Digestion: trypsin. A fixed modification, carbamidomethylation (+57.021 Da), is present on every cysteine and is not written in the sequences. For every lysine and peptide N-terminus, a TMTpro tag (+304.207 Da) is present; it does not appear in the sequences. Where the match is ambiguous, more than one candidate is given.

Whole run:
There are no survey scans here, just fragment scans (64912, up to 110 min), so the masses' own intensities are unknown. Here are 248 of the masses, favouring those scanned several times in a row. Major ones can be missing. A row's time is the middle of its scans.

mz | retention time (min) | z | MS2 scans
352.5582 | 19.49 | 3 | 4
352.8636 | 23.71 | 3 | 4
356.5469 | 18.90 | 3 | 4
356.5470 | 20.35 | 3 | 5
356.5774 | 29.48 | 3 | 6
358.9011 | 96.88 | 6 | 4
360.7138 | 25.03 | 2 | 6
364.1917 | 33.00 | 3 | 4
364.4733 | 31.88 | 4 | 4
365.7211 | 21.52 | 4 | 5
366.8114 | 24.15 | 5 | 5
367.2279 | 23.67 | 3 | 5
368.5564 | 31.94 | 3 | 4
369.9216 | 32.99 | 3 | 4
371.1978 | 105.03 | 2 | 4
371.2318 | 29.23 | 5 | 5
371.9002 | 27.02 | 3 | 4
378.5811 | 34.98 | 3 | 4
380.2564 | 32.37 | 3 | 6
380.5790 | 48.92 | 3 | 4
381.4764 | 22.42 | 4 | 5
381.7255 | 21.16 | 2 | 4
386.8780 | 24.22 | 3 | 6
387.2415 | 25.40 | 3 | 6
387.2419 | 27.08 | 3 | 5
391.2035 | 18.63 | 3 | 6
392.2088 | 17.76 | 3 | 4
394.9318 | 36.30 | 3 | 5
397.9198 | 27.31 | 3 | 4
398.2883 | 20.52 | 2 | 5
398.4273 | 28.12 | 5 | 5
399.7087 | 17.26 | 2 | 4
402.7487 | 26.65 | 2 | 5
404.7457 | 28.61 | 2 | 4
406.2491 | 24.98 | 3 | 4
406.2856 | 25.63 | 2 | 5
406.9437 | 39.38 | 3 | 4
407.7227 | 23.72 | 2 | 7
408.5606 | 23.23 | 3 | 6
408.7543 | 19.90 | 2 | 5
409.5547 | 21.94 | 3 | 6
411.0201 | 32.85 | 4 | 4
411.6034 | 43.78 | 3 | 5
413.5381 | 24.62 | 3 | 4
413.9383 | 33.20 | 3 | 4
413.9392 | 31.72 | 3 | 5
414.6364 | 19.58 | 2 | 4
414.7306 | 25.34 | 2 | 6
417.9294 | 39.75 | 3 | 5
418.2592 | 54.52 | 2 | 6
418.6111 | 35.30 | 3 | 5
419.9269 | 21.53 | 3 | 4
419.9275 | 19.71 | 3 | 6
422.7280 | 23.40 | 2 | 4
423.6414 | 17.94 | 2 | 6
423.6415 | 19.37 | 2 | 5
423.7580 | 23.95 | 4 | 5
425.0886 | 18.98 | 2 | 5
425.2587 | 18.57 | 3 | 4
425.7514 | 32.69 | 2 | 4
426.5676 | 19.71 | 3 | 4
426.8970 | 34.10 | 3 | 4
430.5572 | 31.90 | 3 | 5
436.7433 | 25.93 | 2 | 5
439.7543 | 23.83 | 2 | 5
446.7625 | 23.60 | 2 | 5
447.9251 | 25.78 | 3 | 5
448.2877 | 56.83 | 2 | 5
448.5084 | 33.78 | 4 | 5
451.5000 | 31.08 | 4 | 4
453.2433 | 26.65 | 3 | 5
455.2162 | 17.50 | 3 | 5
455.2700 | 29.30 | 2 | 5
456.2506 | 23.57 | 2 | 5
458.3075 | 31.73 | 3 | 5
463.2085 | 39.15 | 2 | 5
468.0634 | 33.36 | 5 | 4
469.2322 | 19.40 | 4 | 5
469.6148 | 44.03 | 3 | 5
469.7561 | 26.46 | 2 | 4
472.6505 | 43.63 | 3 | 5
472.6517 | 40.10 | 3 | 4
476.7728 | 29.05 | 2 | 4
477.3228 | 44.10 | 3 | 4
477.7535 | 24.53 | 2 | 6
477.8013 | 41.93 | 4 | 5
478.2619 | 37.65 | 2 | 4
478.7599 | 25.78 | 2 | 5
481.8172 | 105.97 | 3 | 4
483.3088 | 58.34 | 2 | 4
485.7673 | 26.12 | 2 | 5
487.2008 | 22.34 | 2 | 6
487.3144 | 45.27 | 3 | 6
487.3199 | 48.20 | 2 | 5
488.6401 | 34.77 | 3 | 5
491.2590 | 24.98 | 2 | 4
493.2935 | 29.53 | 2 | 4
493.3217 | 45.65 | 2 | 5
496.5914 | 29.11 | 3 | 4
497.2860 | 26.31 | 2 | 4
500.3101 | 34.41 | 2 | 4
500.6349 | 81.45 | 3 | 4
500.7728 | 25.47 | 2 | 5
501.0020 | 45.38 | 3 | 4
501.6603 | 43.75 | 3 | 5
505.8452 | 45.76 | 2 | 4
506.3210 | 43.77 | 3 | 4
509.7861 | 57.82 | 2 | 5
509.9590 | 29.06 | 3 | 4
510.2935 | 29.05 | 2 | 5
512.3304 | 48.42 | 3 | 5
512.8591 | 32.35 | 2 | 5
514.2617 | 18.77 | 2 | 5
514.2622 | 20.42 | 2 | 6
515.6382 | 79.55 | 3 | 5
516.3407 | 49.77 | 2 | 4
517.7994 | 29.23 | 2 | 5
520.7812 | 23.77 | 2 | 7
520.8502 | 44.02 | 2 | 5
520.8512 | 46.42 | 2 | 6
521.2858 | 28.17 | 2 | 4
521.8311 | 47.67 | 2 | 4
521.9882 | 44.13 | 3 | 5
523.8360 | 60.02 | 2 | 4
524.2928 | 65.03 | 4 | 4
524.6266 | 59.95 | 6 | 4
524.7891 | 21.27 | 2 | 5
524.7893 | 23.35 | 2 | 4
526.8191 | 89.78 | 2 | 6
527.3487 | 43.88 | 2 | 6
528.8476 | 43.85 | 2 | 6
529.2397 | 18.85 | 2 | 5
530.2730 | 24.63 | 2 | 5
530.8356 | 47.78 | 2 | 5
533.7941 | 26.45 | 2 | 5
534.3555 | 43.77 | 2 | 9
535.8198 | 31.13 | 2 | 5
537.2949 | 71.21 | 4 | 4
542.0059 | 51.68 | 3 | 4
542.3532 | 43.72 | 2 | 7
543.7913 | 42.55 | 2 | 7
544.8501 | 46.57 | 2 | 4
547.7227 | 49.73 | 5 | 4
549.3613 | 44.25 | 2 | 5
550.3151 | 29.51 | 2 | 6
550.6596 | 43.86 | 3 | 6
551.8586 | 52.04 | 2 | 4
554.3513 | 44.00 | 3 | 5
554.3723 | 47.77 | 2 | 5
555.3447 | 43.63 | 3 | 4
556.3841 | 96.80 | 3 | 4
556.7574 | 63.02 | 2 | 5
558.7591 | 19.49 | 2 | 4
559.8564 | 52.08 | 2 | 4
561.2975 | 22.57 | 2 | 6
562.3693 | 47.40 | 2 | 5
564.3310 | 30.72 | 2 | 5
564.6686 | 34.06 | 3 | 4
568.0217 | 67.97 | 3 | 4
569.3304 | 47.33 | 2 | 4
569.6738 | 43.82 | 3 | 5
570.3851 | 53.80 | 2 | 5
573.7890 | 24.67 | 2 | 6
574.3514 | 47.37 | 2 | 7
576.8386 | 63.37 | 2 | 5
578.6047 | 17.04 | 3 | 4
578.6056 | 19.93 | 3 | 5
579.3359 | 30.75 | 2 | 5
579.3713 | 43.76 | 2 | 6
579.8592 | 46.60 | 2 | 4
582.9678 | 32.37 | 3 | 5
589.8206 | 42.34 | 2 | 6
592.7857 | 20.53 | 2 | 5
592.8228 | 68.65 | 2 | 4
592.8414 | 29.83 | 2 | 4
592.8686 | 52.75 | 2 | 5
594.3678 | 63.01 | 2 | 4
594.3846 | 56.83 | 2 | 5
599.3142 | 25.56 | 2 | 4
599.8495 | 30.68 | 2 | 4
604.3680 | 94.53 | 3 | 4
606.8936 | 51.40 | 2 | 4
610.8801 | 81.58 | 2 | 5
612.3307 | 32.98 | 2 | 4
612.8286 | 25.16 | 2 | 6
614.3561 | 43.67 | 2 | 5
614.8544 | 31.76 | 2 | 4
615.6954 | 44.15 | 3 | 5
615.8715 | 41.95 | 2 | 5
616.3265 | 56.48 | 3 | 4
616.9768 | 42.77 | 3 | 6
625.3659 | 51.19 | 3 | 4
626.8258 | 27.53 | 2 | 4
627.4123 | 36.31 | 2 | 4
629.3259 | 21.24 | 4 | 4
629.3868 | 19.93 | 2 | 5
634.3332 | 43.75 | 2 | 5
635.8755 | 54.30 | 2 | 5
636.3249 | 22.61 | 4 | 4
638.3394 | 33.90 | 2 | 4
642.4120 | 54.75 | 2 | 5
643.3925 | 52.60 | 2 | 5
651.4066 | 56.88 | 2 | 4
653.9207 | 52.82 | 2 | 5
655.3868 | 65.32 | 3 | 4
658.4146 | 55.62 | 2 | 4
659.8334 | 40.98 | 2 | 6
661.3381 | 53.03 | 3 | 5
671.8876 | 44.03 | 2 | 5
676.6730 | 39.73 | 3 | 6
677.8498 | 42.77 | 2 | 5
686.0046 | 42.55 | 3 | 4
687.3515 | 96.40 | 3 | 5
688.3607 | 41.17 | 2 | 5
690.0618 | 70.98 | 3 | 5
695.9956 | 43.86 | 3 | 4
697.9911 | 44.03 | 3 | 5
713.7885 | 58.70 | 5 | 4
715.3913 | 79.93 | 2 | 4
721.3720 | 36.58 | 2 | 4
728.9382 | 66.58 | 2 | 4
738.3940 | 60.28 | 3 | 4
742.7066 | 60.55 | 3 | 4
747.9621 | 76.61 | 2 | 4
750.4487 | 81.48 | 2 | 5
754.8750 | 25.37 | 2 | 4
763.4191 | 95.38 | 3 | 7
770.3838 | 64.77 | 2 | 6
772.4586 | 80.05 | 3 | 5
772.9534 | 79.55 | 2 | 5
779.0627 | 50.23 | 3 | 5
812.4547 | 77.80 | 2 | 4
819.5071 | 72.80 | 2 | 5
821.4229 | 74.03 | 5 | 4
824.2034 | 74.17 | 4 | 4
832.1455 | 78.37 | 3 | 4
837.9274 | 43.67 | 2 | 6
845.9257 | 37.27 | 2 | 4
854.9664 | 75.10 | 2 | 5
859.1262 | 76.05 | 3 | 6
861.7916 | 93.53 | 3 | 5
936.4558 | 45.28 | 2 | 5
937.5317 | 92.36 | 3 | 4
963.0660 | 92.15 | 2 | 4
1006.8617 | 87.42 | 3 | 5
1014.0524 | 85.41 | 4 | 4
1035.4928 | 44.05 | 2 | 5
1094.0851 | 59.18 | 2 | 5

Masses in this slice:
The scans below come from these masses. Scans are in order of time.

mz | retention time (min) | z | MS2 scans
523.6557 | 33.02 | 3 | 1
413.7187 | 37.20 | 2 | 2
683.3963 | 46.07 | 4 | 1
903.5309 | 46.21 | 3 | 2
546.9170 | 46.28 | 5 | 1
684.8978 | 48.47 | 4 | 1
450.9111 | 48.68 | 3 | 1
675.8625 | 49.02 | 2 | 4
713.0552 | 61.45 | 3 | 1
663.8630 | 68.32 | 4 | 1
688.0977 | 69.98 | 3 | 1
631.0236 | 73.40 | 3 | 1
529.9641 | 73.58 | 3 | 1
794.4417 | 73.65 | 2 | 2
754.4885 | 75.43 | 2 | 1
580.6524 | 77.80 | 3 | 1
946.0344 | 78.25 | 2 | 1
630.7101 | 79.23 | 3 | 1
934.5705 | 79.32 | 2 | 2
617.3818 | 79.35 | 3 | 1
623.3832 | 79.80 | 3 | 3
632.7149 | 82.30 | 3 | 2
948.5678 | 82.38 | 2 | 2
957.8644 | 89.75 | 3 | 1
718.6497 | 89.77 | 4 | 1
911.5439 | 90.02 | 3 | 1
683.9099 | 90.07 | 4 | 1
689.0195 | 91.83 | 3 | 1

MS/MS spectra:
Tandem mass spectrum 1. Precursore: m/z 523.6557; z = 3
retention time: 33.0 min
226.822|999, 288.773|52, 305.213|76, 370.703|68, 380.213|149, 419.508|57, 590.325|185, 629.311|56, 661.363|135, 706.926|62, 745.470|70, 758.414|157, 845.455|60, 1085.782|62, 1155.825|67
Best hit: no peptide assigned

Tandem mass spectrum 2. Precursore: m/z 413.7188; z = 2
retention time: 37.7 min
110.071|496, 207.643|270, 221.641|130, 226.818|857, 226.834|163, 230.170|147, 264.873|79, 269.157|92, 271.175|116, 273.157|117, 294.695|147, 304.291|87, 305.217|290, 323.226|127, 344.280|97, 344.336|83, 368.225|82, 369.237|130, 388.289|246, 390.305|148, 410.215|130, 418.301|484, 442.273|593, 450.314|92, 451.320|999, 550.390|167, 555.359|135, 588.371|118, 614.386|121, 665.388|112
Best hit: no reliable match

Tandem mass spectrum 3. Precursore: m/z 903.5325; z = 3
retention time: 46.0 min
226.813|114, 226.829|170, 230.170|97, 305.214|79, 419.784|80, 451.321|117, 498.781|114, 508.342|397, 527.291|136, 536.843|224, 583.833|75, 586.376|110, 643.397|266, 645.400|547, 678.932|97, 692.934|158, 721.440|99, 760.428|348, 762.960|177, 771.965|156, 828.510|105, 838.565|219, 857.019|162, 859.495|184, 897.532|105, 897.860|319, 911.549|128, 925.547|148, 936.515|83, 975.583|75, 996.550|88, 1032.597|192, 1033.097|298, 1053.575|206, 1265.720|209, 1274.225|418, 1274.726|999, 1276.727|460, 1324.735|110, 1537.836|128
Best hit: TKPHVNVGTIGHVDHGK
Reliability: 0.99
Matched peaks: whole tag 305.214, b2^2+ 419.784, y1 451.321, y6^2+ 498.781, y2 508.342, y7^2+ 527.291, b4^2+ 536.843, y8^2+ 583.833, b5^2+ 586.376, b6^2+ 643.397, y3 645.400, b7^2+ 692.934, b8^2+ 721.440, y4 760.428, b9-H2O^2+ 762.960, b9^2+ 771.965, b10^2+ 828.510, b2 838.565, b11^2+ 857.019, y5 859.495, precursor-H2O^3+ 897.532, precursor-NH3^3+ 897.860, b12^2+ 925.547, y6 996.550, b14^2+ 1032.597, b14^2+ isotope 1033.097, y7 1053.575, y10 1324.735, y12 1537.836

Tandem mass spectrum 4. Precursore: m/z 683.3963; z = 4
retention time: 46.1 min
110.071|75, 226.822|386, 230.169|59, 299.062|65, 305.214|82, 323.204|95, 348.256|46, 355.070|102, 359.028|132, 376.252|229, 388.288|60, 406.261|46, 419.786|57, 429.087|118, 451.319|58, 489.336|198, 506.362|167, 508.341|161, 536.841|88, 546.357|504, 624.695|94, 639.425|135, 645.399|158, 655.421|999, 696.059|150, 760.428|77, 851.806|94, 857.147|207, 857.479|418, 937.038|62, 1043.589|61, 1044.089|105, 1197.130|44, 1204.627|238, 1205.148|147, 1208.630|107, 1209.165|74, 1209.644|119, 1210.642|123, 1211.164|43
Best hit: unknown

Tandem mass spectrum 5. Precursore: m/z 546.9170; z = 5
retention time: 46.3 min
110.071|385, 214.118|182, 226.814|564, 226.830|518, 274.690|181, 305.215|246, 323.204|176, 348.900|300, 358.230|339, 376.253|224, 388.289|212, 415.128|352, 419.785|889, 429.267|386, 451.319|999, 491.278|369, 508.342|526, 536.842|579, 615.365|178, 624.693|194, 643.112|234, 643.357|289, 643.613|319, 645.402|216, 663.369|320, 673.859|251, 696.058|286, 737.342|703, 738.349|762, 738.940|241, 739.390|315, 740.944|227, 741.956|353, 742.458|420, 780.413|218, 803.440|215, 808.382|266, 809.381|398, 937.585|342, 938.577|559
Relative to scan 3, the neutral mass is about 21.97 Da heavier. The peaks in common include that scan's b2^2+, b4^2+, y1, y2 and y3.
Best hit: TKPHVNVGTIGHVDHGK with a sodium ion in place of a proton (+21.982 Da) (unlocalised)
Reliability: 0.90
Matched peaks: immonium H 110.071, whole tag 305.215, y3^2+ 323.204, b4^3+ 358.230, b2^2+ 419.785, b6^3+ 429.267, y1 451.319, y2 508.342, b4^2+ 536.842, y3 645.402, y10^2+ 673.859, b14^3+ 696.058, y12^2+ 780.413

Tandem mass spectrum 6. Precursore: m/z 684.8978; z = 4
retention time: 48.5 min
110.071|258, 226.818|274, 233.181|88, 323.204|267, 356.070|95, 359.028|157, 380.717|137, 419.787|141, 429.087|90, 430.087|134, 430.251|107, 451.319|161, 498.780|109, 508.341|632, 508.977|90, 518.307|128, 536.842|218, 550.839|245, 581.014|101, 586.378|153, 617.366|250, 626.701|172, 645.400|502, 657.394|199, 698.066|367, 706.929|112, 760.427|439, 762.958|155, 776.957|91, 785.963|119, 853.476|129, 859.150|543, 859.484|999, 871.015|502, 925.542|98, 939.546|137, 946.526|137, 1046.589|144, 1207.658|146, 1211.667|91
Best hit: no reliable match

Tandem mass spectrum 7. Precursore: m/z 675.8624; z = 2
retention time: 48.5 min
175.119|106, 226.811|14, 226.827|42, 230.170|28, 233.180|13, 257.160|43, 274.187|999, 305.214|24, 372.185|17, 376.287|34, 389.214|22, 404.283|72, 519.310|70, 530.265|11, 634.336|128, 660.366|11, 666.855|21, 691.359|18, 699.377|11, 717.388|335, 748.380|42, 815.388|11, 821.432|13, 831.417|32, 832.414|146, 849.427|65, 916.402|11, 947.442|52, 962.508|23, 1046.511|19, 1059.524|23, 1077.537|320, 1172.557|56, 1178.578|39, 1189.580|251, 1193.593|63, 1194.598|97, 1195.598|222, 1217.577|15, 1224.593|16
Best hit: VDDGGTLDVR
Reliability: 0.99
Matched peaks: y1 175.119, y2-NH3 257.160, y2 274.187, whole tag 305.214, y3-NH3 372.185, a1 376.287, y3 389.214, b1 404.283, b2 519.310, b3 634.336, y6 660.366, precursor-H2O^2+ 666.855, b4 691.359, y7-H2O 699.377, y7 717.388, b5 748.380, y8-NH3 815.388, a6 821.432, b6-H2O 831.417, y8 832.414, b6 849.427, y9 947.442, b7 962.508, b8-H2O 1059.524, b8 1077.537

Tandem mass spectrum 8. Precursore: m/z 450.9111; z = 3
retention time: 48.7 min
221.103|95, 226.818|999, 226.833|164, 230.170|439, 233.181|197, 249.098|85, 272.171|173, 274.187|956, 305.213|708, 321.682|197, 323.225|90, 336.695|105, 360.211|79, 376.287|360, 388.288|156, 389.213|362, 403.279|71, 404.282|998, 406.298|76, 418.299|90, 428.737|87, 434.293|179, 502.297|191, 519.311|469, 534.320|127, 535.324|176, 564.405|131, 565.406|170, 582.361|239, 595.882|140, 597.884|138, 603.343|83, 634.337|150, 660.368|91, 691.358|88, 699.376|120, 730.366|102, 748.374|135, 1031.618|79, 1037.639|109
Same neutral mass as scan 7, in a different charge state and at about the same time. The peaks in common include that scan's b1, b2, b3, b4, b5, y2, y3 and y6.
Best hit: VDDGGTLDVR
Reliability: 0.99
Matched peaks: y2 274.187, whole tag 305.213, y6-H2O^2+ 321.682, a1 376.287, y3 389.213, b1 404.282, y4 502.297, b2 519.311, y5 603.343, b3 634.337, y6 660.368, b4 691.358, y7-H2O 699.376, b5-H2O 730.366, b5 748.374

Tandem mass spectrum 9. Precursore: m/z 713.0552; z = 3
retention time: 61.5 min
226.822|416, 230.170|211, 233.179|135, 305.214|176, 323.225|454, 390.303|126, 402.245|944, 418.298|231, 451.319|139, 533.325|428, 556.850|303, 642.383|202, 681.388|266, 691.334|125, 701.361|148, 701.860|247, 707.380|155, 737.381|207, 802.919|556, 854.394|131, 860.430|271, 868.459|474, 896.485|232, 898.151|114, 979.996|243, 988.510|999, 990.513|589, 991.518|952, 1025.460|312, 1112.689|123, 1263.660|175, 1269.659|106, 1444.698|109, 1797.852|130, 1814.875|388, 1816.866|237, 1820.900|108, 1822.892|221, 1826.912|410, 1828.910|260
Best hit: IDFKGNYSSDLNR
Reliability: 0.99
Matched peaks: whole tag 305.214, a1 390.303, y3 402.245, b1 418.298, b2 533.325, b4^2+ 556.850, b6^2+ 642.383, y6 691.334, precursor-NH3^3+ 707.380, y11^2+ 802.919, y7 854.394, y12^2+ 860.430, b10^2+ 868.459, y9 1025.460, b4 1112.689

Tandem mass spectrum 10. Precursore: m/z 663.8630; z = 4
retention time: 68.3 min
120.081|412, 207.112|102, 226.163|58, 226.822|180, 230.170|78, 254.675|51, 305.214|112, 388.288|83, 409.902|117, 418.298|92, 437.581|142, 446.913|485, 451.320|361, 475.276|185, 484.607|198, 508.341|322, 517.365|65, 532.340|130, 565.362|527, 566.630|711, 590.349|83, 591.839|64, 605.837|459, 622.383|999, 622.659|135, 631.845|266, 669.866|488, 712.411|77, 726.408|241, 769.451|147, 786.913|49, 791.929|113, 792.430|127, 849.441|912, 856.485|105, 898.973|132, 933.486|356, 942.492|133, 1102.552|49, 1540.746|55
Best hit: GVEVMRPHQIMDVSFGGGK
Reliability: 0.99
Matched peaks: immonium F 120.081, y1^2+ 226.163, y2^2+ 254.675, whole tag 305.214, b9^3+ 446.913, y1 451.320, b10^3+ 484.607, y2 508.341, y3 565.362, b12^3+ 566.630, b3 590.349, b8^2+ 605.837, y4 622.383, b9^2+ 669.866, b10^2+ 726.408, y5 769.451, b11^2+ 791.929, b11^2+ isotope 792.430, b12^2+ 849.441, y6 856.485, b13^2+ 898.973, b14-H2O^2+ 933.486, b14^2+ 942.492

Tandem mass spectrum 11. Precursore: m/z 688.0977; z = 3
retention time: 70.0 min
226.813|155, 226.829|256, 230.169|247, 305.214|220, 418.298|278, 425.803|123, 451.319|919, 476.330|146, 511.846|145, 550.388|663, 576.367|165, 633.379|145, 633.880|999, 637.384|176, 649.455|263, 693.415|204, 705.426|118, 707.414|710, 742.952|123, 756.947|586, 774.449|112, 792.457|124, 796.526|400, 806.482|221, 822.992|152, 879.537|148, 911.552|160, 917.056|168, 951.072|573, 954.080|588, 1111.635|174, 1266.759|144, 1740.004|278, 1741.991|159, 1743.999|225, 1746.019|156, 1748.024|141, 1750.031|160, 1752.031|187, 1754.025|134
Best hit: IKTAEDFVVK
Reliability: 0.99
Matched peaks: whole tag 305.214, b1 418.298, b2^2+ 425.803, y1 451.319, b3^2+ 476.330, b4^2+ 511.846, y2 550.388, b5^2+ 576.367, b6^2+ 633.880, y3 649.455, b7^2+ 707.414, b8^2+ 756.947, y4 796.526, b9^2+ 806.482, y9^2+ 822.992, y5 911.552, y7 1111.635, b6 1266.759

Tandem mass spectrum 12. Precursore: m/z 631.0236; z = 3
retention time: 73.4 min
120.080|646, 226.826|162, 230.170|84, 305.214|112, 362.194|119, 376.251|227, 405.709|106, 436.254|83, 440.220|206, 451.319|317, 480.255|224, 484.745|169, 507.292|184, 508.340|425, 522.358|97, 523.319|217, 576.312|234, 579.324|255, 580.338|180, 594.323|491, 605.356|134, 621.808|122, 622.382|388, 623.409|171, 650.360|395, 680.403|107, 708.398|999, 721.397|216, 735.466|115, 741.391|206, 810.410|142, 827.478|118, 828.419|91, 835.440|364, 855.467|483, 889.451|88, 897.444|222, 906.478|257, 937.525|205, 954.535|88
Best hit: AFGQFVN(+0.98)SLNGK
Reliability: 0.98
Matched peaks: immonium F 120.080, whole tag 305.214, b1 376.251, y1 451.319, y2 508.340, b2 523.319, b3 580.338, y3-NH3 605.356, y3 622.382, a4 680.403, b4 708.398, y4 735.466, b5 855.467, y6 937.525, b6 954.535

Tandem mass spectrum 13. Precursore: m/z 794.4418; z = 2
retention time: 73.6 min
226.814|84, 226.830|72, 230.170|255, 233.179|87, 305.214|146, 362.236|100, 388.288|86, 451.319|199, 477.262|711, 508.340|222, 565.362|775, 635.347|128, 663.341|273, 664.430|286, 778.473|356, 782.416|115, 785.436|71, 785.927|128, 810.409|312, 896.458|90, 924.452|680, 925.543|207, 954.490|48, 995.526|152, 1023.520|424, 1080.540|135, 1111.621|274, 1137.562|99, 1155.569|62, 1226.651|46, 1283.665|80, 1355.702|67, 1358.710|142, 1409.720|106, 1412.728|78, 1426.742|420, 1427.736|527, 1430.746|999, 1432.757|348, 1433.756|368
Best hit: GDWFNVGGK
Reliability: 0.99
Matched peaks: whole tag 305.214, b1 362.236, y1 451.319, b2 477.262, y2 508.340, y3 565.362, a3 635.347, b3 663.341, y4 664.430, y5 778.473, a4 782.416, precursor-H2O^2+ 785.436, precursor-NH3^2+ 785.927, b4 810.409, a5 896.458, b5 924.452, y6 925.543, a6 995.526, b6 1023.520, b7 1080.540, y7 1111.621, b8 1137.562, y8 1226.651

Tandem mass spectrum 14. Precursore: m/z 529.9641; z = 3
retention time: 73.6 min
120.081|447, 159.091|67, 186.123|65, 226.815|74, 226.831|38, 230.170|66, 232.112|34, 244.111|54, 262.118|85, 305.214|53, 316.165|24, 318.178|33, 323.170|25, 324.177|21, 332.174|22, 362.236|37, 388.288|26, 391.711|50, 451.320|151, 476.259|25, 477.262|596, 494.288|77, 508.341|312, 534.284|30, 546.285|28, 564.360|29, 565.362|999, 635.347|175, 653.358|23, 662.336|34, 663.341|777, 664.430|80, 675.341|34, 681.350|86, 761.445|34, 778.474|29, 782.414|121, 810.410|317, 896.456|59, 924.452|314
Same neutral mass as scan 13, in a different charge state and at about the same time. Shared peaks include scan 13's b3, b4, b5, y1, y2, y3, y4 and y5.
Best hit: GDWFNVGGK
Reliability: 0.99
Matched peaks: immonium F 120.081, immonium W 159.091, internal FN 262.118, whole tag 305.214, b1 362.236, y1 451.320, b2 477.262, y2 508.341, y3 565.362, a3 635.347, b3 663.341, y4 664.430, y5-NH3 761.445, y5 778.474, a4 782.414, b4 810.410, a5 896.456, b5 924.452

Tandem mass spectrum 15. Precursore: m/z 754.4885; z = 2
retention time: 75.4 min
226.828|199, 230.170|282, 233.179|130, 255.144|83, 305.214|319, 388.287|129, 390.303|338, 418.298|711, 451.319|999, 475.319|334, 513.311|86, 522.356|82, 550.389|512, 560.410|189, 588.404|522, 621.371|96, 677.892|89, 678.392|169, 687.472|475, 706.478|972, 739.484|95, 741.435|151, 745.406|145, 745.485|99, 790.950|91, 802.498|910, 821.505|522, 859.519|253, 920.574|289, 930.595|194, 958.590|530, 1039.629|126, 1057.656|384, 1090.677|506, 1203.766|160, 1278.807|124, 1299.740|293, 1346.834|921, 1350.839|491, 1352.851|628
Best hit: IGLVDGVVK
Reliability: 0.99
Matched peaks: whole tag 305.214, a1 390.303, b1 418.298, y1 451.319, b2 475.319, y2 550.389, a3 560.410, b3 588.404, b4 687.472, y4 706.478, precursor-H2O^2+ 745.485, b5 802.498, y5 821.505, b6 859.519, y6 920.574, a7 930.595, b7 958.590, b8 1057.656, y8 1090.677

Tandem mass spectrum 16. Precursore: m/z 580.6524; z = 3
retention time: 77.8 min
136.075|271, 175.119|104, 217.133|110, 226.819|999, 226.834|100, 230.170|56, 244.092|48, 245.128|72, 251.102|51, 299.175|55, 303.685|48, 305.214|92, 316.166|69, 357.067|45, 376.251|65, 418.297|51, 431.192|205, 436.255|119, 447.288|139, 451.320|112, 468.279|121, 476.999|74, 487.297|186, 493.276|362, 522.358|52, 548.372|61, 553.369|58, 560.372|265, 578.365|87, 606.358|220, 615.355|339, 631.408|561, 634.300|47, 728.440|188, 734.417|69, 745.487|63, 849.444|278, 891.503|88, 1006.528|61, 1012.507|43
Best hit: MGLQN(+0.98)YLQAQIR
Reliability: 0.99
Matched peaks: immonium Y 136.075, y1 175.119, internal QN(+0.98) 244.092, whole tag 305.214, b1 436.255, y4 487.297, b2 493.276, a3 578.365, b3 606.358, y5 615.355, y6 728.440, b4 734.417, b5 849.444, y7 891.503, y8 1006.528, b6 1012.507

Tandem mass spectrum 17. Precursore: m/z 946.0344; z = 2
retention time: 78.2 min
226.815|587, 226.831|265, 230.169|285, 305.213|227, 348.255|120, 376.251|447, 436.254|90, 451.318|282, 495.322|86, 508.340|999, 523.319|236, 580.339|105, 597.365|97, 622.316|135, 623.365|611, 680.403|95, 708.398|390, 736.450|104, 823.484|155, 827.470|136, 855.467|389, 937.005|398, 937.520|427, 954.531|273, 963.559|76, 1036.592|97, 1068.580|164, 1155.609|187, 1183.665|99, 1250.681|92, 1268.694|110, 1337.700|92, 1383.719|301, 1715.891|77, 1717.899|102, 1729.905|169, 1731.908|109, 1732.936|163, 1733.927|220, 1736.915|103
The same neutral mass as scan 12, at another charge, but 5 min later. A modification may sit on another residue here, which would move the fragments between the two sites. The peaks in common include that scan's b2, b3, b4, b5, b6, y1, y2 and y6.
Best hit: AFGQFVNSLN(+0.98)GK
Reliability: 0.99
Matched peaks: whole tag 305.213, a1 348.255, b1 376.251, y1 451.318, a2 495.322, y2 508.340, b2 523.319, b3 580.339, y3 623.365, a4 680.403, b4 708.398, y4 736.450, y5 823.484, a5 827.470, b5 855.467, y6 937.520, b6 954.531, y7 1036.592, b7 1068.580, b8 1155.609, y8 1183.665, b9-H2O 1250.681, b9 1268.694, b10 1383.719

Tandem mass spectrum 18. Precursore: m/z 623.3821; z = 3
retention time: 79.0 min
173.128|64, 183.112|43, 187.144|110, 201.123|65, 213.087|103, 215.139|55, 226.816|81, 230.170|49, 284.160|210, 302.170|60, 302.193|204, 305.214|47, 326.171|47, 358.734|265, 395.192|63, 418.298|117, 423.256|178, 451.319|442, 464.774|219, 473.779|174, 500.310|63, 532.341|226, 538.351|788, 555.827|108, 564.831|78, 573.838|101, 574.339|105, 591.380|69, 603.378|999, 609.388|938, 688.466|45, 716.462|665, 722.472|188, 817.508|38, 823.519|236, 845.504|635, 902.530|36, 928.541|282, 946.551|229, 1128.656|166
Best hit: INALETVTIASK
Reliability: 0.99
Matched peaks: internal TV-CO 173.128, internal TV-H2O 183.112, internal TI-CO 187.144, internal TV 201.123, internal TI 215.139, internal TVT-H2O 284.160, internal TVT 302.170, whole tag 305.214, b1 418.298, y1 451.319, b2 532.341, y2 538.351, y3-H2O 591.380, b3 603.378, y3 609.388, a4 688.466, b4 716.462, y4 722.472, a5 817.508, y5 823.519, b5 845.504, b6-H2O 928.541, b6 946.551, b8-H2O 1128.656

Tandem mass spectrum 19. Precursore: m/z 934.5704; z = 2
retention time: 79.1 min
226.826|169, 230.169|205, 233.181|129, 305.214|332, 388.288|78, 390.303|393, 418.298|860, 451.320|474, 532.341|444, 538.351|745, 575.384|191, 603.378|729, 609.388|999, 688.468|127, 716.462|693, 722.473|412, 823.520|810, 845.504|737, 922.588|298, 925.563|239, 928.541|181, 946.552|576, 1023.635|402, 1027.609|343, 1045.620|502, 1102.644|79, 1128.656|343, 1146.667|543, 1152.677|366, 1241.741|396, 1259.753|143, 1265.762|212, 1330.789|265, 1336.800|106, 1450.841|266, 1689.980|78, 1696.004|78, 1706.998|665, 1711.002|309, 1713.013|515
Same neutral mass as scan 18, in a different charge state and at about the same time. Shared peaks include that scan's b4, b5, b6, y1, y2, y3, y4 and y5.
Best hit: INALETVTIASK
Reliability: 0.99
Matched peaks: whole tag 305.214, a1 390.303, b1 418.298, y1 451.320, b2 532.341, y2 538.351, a3 575.384, b3 603.378, y3 609.388, a4 688.468, b4 716.462, y4 722.473, y5 823.520, b5 845.504, y6 922.588, precursor-H2O^2+ 925.563, b6-H2O 928.541, b6 946.552, y7 1023.635, b7-H2O 1027.609, b7 1045.620, b8-H2O 1128.656, b8 1146.667, y8 1152.677, b9-H2O 1241.741, b9 1259.753, y9 1265.762, b10 1330.789, y10 1336.800, y11 1450.841

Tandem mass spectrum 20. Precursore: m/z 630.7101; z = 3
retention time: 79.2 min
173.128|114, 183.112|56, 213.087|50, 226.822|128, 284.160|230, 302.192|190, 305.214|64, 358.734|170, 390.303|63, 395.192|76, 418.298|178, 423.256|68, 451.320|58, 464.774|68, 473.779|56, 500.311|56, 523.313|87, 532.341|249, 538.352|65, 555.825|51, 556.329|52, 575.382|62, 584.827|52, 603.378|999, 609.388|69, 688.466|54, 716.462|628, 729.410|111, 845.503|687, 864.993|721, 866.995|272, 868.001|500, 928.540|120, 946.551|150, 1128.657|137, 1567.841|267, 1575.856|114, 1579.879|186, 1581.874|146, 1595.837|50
Best hit: no confident match

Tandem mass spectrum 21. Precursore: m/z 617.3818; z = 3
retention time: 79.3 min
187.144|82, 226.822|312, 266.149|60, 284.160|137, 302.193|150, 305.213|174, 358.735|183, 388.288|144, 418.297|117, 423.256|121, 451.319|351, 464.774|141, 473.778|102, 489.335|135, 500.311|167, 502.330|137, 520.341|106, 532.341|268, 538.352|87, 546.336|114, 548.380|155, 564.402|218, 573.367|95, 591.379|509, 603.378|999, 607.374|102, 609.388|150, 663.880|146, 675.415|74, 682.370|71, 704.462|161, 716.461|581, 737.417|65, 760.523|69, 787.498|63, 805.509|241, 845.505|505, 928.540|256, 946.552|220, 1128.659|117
Best hit: no reliable match

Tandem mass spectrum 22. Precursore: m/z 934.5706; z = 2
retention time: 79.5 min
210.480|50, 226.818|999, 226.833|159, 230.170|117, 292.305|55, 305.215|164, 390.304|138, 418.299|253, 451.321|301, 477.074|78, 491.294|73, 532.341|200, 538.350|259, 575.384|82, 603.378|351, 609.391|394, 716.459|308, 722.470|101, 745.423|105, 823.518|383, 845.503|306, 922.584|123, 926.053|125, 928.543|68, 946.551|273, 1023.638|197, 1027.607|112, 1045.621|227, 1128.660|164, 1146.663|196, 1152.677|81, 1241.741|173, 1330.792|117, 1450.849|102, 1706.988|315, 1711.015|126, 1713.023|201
The same precursor as scan 19 and at about the same time. The peaks in common include scan 19's y2, y3, y4, y5, y6, y7, y8 and y11.
Best hit: INALETVTIASK
Reliability: 0.99
Matched peaks: whole tag 305.215, a1 390.304, b1 418.299, y1 451.321, b2 532.341, y2 538.350, a3 575.384, b3 603.378, y3 609.391, b4 716.459, y4 722.470, y5 823.518, b5 845.503, y6 922.584, precursor-NH3^2+ 926.053, b6-H2O 928.543, b6 946.551, y7 1023.638, b7-H2O 1027.607, b7 1045.621, b8-H2O 1128.660, b8 1146.663, y8 1152.677, b9-H2O 1241.741, b10 1330.792, y11 1450.849

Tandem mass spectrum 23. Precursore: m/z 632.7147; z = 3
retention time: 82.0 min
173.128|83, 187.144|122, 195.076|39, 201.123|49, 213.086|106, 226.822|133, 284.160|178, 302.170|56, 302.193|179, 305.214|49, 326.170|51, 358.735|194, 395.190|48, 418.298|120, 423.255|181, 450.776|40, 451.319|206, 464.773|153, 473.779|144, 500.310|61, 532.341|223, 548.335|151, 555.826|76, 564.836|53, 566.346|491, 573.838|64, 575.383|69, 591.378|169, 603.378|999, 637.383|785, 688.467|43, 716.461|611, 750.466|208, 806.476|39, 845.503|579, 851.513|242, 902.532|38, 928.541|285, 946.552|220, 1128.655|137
Compared with scan 22, the neutral mass is about 28.00 Da heavier. Shared peaks include scan 22's b1, b2, b3, b4, b5, b6 and y1. Moved by the same mass: scan 22's y2 to 566.346, y3 to 637.383, y4 to 750.466, y5 to 851.513.
Best hit: INALETVTIAS(+27.99)K
Reliability: 0.90
Matched peaks: internal TV-CO 173.128, internal TV 201.123, internal TVT-H2O 284.160, internal TVT 302.170, whole tag 305.214, b1 418.298, y1 451.319, b2 532.341, y2-H2O 548.335, y2 566.346, a3 575.383, b3 603.378, y3 637.383, a4 688.467, b4 716.461, y4 750.466, b5 845.503, y5 851.513, b6-H2O 928.541, b6 946.552, b8-H2O 1128.655

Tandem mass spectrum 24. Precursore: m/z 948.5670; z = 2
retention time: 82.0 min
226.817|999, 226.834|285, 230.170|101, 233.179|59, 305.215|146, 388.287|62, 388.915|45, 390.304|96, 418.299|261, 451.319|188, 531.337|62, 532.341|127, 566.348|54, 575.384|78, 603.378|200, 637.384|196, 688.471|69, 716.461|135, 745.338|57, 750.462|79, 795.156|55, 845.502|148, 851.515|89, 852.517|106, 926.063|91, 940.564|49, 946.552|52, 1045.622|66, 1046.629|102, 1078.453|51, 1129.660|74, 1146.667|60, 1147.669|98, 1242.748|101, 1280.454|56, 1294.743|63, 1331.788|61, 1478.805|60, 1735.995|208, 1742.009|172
The same neutral mass as scan 23, in a different charge state and at about the same time. Shared peaks include that scan's b4, b5, b6, y1, y2, y3, y4 and y5.
Best hit: INALETVTIAS(+27.99)K
Reliability: 0.90
Matched peaks: whole tag 305.215, a1 390.304, b1 418.299, y1 451.319, b2 532.341, y2 566.348, a3 575.384, b3 603.378, y3 637.384, a4 688.471, b4 716.461, y4 750.462, b5 845.502, y5 851.515, b6 946.552, b7 1045.622, b8 1146.667

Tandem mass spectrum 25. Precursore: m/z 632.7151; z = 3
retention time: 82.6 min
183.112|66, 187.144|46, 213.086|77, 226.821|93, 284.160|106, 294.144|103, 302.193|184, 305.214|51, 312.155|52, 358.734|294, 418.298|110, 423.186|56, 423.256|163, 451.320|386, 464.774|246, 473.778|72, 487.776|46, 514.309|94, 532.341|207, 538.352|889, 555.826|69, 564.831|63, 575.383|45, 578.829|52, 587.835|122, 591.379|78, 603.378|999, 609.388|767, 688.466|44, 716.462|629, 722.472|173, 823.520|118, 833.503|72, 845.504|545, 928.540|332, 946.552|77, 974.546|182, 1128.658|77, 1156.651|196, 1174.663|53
Same precursor as scan 23. A modification may sit on another residue here, which would move the fragments between the two sites. The peaks in common include scan 23's b1, b2, b3, b4, b5, b6 and y1.
Best hit: INALETVT(+27.99)IASK
Reliability: 0.60
Alternatives: INALET(+27.99)VTIASK (0.25); anything else (0.15)
The doubt is over which residue is modified.
Matched peaks (top candidate): whole tag 305.214, b1 418.298, y1 451.320, b2 532.341, y2 538.352, a3 575.383, y3-H2O 591.379, b3 603.378, y3 609.388, a4 688.466, b4 716.462, y4 722.472, y5-H2O 833.503, b5 845.504, b6-H2O 928.540, b6 946.552, b8-H2O 1156.651, b8 1174.663

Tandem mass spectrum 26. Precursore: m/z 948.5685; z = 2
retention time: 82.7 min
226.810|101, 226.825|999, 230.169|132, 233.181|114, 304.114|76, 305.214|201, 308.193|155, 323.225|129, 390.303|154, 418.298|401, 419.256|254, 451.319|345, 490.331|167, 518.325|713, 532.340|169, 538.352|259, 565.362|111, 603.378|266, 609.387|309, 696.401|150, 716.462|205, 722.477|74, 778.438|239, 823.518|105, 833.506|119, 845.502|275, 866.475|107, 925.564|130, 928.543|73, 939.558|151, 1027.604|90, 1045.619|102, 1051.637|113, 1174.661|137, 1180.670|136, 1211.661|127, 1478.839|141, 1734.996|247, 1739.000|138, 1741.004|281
The same neutral mass as scan 23, at another charge. A modification may sit on another residue here, which would move the fragments between the two sites. Recurring here: scan 23's b1, b2, b3, b4, b5 and y1.
Best hit: INALETVT(+27.99)IASK
Reliability: 0.90
Matched peaks: whole tag 305.214, a1 390.303, b1 418.298, y1 451.319, b2 532.340, y2 538.352, b3 603.378, y3 609.387, b4 716.462, y4 722.477, y5-H2O 833.506, b5 845.502, b6-H2O 928.543, precursor-H2O^2+ 939.558, b7-H2O 1027.604, b7 1045.619, y7 1051.637, b8 1174.661, y8 1180.670, y11 1478.839

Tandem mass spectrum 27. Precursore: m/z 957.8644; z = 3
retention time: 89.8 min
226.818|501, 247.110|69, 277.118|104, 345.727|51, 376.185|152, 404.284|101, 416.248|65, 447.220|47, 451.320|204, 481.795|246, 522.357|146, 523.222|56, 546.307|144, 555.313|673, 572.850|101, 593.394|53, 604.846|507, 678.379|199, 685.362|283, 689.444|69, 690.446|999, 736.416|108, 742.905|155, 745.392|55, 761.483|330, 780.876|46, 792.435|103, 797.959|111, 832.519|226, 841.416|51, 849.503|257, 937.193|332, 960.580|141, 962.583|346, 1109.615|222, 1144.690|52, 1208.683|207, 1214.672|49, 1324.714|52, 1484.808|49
Best hit: VSTGSLIM(+15.99)VFEVAGEAGAAAPAAK
Reliability: 0.99
Matched peaks: internal M(+15.99)V 247.110, internal FE 277.118, y4^2+ 345.727, internal VFE 376.185, b1 404.284, internal FEVA 447.220, y1 451.320, y2 522.357, internal M(+15.99)VFE 523.222, y3 593.394, y4 690.446, b5 736.416, y5 761.483, y6 832.519, b6 849.503, y8 960.580, b7 962.583, b8 1109.615, b9-CH4SO 1144.690, b9 1208.683, b11 1484.808

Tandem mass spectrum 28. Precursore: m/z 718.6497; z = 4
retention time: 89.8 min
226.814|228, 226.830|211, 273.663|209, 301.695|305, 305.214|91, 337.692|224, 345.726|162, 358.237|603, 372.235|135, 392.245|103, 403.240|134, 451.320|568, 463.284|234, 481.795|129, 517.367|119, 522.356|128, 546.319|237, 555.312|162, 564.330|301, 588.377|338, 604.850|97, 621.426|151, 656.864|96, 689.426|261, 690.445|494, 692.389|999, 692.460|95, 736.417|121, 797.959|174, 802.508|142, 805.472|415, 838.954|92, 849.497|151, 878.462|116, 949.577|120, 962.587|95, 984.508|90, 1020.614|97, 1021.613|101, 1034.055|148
Same neutral mass as scan 27, in a different charge state and at about the same time. Recurring here: scan 27's b5, b6, b7, y1, y2, y4 and y4^2+.
Best hit: VSTGSLIM(+15.99)VFEVAGEAGAAAPAAK
Reliability: 0.90
Matched peaks: whole tag 305.214, y4^2+ 345.726, y1 451.320, y2 522.356, y4 690.445, b5 736.417, b6 849.497, b7 962.587

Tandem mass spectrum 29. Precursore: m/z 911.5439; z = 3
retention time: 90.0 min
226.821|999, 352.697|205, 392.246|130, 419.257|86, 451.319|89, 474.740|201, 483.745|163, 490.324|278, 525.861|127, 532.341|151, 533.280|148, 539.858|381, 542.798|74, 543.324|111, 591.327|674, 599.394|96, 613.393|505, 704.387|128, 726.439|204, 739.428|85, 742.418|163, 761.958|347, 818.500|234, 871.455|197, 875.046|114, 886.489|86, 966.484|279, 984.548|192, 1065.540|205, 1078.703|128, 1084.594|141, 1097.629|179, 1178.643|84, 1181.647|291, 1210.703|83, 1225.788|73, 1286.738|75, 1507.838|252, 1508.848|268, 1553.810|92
Best hit: KLEVFPEALLIEAQPLTGR
Reliability: 0.99
Matched peaks: b3^2+ 490.324, b4^2+ 539.858, y5 543.324, b5^2+ 613.393, b7^2+ 726.439, y7 742.418, b8^2+ 761.958, b9^2+ 818.500, y8 871.455, b10^2+ 875.046, y9 984.548, b4 1078.703, y10 1097.629, y11 1210.703, b5 1225.788, y14 1507.838, y14 isotope 1508.848
Likely co-fragmented peptide: SPNTFDVIFLDPPTFSNSK (3+, m/z 912.15): y1 451.319, b4 704.387, y4 739.428, y5 886.489, b6 966.484, y7 1084.594, y8 1181.647, b11 1553.810

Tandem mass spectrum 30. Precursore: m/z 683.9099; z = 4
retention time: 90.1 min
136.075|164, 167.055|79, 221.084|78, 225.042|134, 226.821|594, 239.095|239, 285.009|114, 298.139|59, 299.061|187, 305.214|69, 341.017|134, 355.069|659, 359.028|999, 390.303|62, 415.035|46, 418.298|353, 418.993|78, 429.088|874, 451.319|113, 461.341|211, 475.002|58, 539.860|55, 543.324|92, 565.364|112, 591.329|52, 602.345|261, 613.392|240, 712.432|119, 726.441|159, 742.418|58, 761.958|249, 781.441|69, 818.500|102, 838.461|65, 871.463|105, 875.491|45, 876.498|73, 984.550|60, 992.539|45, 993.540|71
Same neutral mass as scan 29, at another charge and at about the same time. The peaks in common include scan 29's b5^2+, b7^2+, b8^2+, b9^2+, y5, y7, y8 and y9.
Best hit: KLEVFPEALLIEAQPLTGR
Reliability: 0.99
Matched peaks: whole tag 305.214, b4^2+ 539.860, y5 543.324, b5^2+ 613.392, b7^2+ 726.441, y7 742.418, b8^2+ 761.958, b9^2+ 818.500, y8 871.463, y9 984.550
Likely co-fragmented peptide: YVDVGATYYFNK (3+, m/z 683.37): y1 451.319, y2 565.364, y3 712.432, b4 781.441, b5 838.461, y4 875.491

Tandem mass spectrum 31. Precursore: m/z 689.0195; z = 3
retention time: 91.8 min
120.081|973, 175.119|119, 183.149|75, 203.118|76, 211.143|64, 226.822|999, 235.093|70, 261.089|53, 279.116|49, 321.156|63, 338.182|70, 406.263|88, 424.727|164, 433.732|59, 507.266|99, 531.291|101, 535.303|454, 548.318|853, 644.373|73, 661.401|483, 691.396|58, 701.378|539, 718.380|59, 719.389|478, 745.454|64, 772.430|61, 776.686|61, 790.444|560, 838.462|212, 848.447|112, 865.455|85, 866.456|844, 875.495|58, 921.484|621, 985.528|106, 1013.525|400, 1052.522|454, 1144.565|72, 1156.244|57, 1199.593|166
Best hit: TEPSFFMMELPIYR
Reliability: 0.99
Matched peaks: immonium F 120.081, y1 175.119, internal LP-CO 183.149, internal LP 211.143, internal ME 261.089, internal FM 279.116, y2-NH3 321.156, y2 338.182, b1 406.263, y4-NH3 531.291, b2 535.303, y4 548.318, y5-NH3 644.373, y5 661.401, a4 691.396, b4-H2O 701.378, b4 719.389, y6-H2O 772.430, y6 790.444, a5 838.462, b5-H2O 848.447, b5 866.456, y7 921.484, a6 985.528, b6 1013.525, y8 1052.522, b7 1144.565, y9 1199.593

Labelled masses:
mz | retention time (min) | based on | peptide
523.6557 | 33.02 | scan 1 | unknown
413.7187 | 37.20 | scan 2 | unknown
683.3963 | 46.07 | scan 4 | unknown
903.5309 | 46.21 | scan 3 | TKPHVNVGTIGHVDHGK
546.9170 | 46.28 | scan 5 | TKPHVNVGTIGHVDHGK with a sodium ion in place of a proton (+21.982 Da) (unlocalised)
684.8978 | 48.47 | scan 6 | unknown
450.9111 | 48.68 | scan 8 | VDDGGTLDVR
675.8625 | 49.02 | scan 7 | VDDGGTLDVR
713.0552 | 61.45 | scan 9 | IDFKGNYSSDLNR
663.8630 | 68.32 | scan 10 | GVEVMRPHQIMDVSFGGGK
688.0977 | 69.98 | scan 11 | IKTAEDFVVK
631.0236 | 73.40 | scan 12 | AFGQFVN(+0.98)SLNGK
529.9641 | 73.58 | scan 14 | GDWFNVGGK
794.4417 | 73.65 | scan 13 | GDWFNVGGK
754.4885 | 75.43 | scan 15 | IGLVDGVVK
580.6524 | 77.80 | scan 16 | MGLQN(+0.98)YLQAQIR
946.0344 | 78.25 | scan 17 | AFGQFVNSLN(+0.98)GK
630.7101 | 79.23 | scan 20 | unknown
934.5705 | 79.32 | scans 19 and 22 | INALETVTIASK
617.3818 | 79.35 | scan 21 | unknown
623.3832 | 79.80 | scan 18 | INALETVTIASK
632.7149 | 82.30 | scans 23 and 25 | INALETVTIAS(+27.99)K
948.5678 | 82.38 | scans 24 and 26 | INALETVTIAS(+27.99)K
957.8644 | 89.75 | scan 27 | VSTGSLIM(+15.99)VFEVAGEAGAAAPAAK
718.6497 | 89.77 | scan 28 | VSTGSLIM(+15.99)VFEVAGEAGAAAPAAK
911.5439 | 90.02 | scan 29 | KLEVFPEALLIEAQPLTGR
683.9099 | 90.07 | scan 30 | KLEVFPEALLIEAQPLTGR
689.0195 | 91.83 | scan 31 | TEPSFFMMELPIYR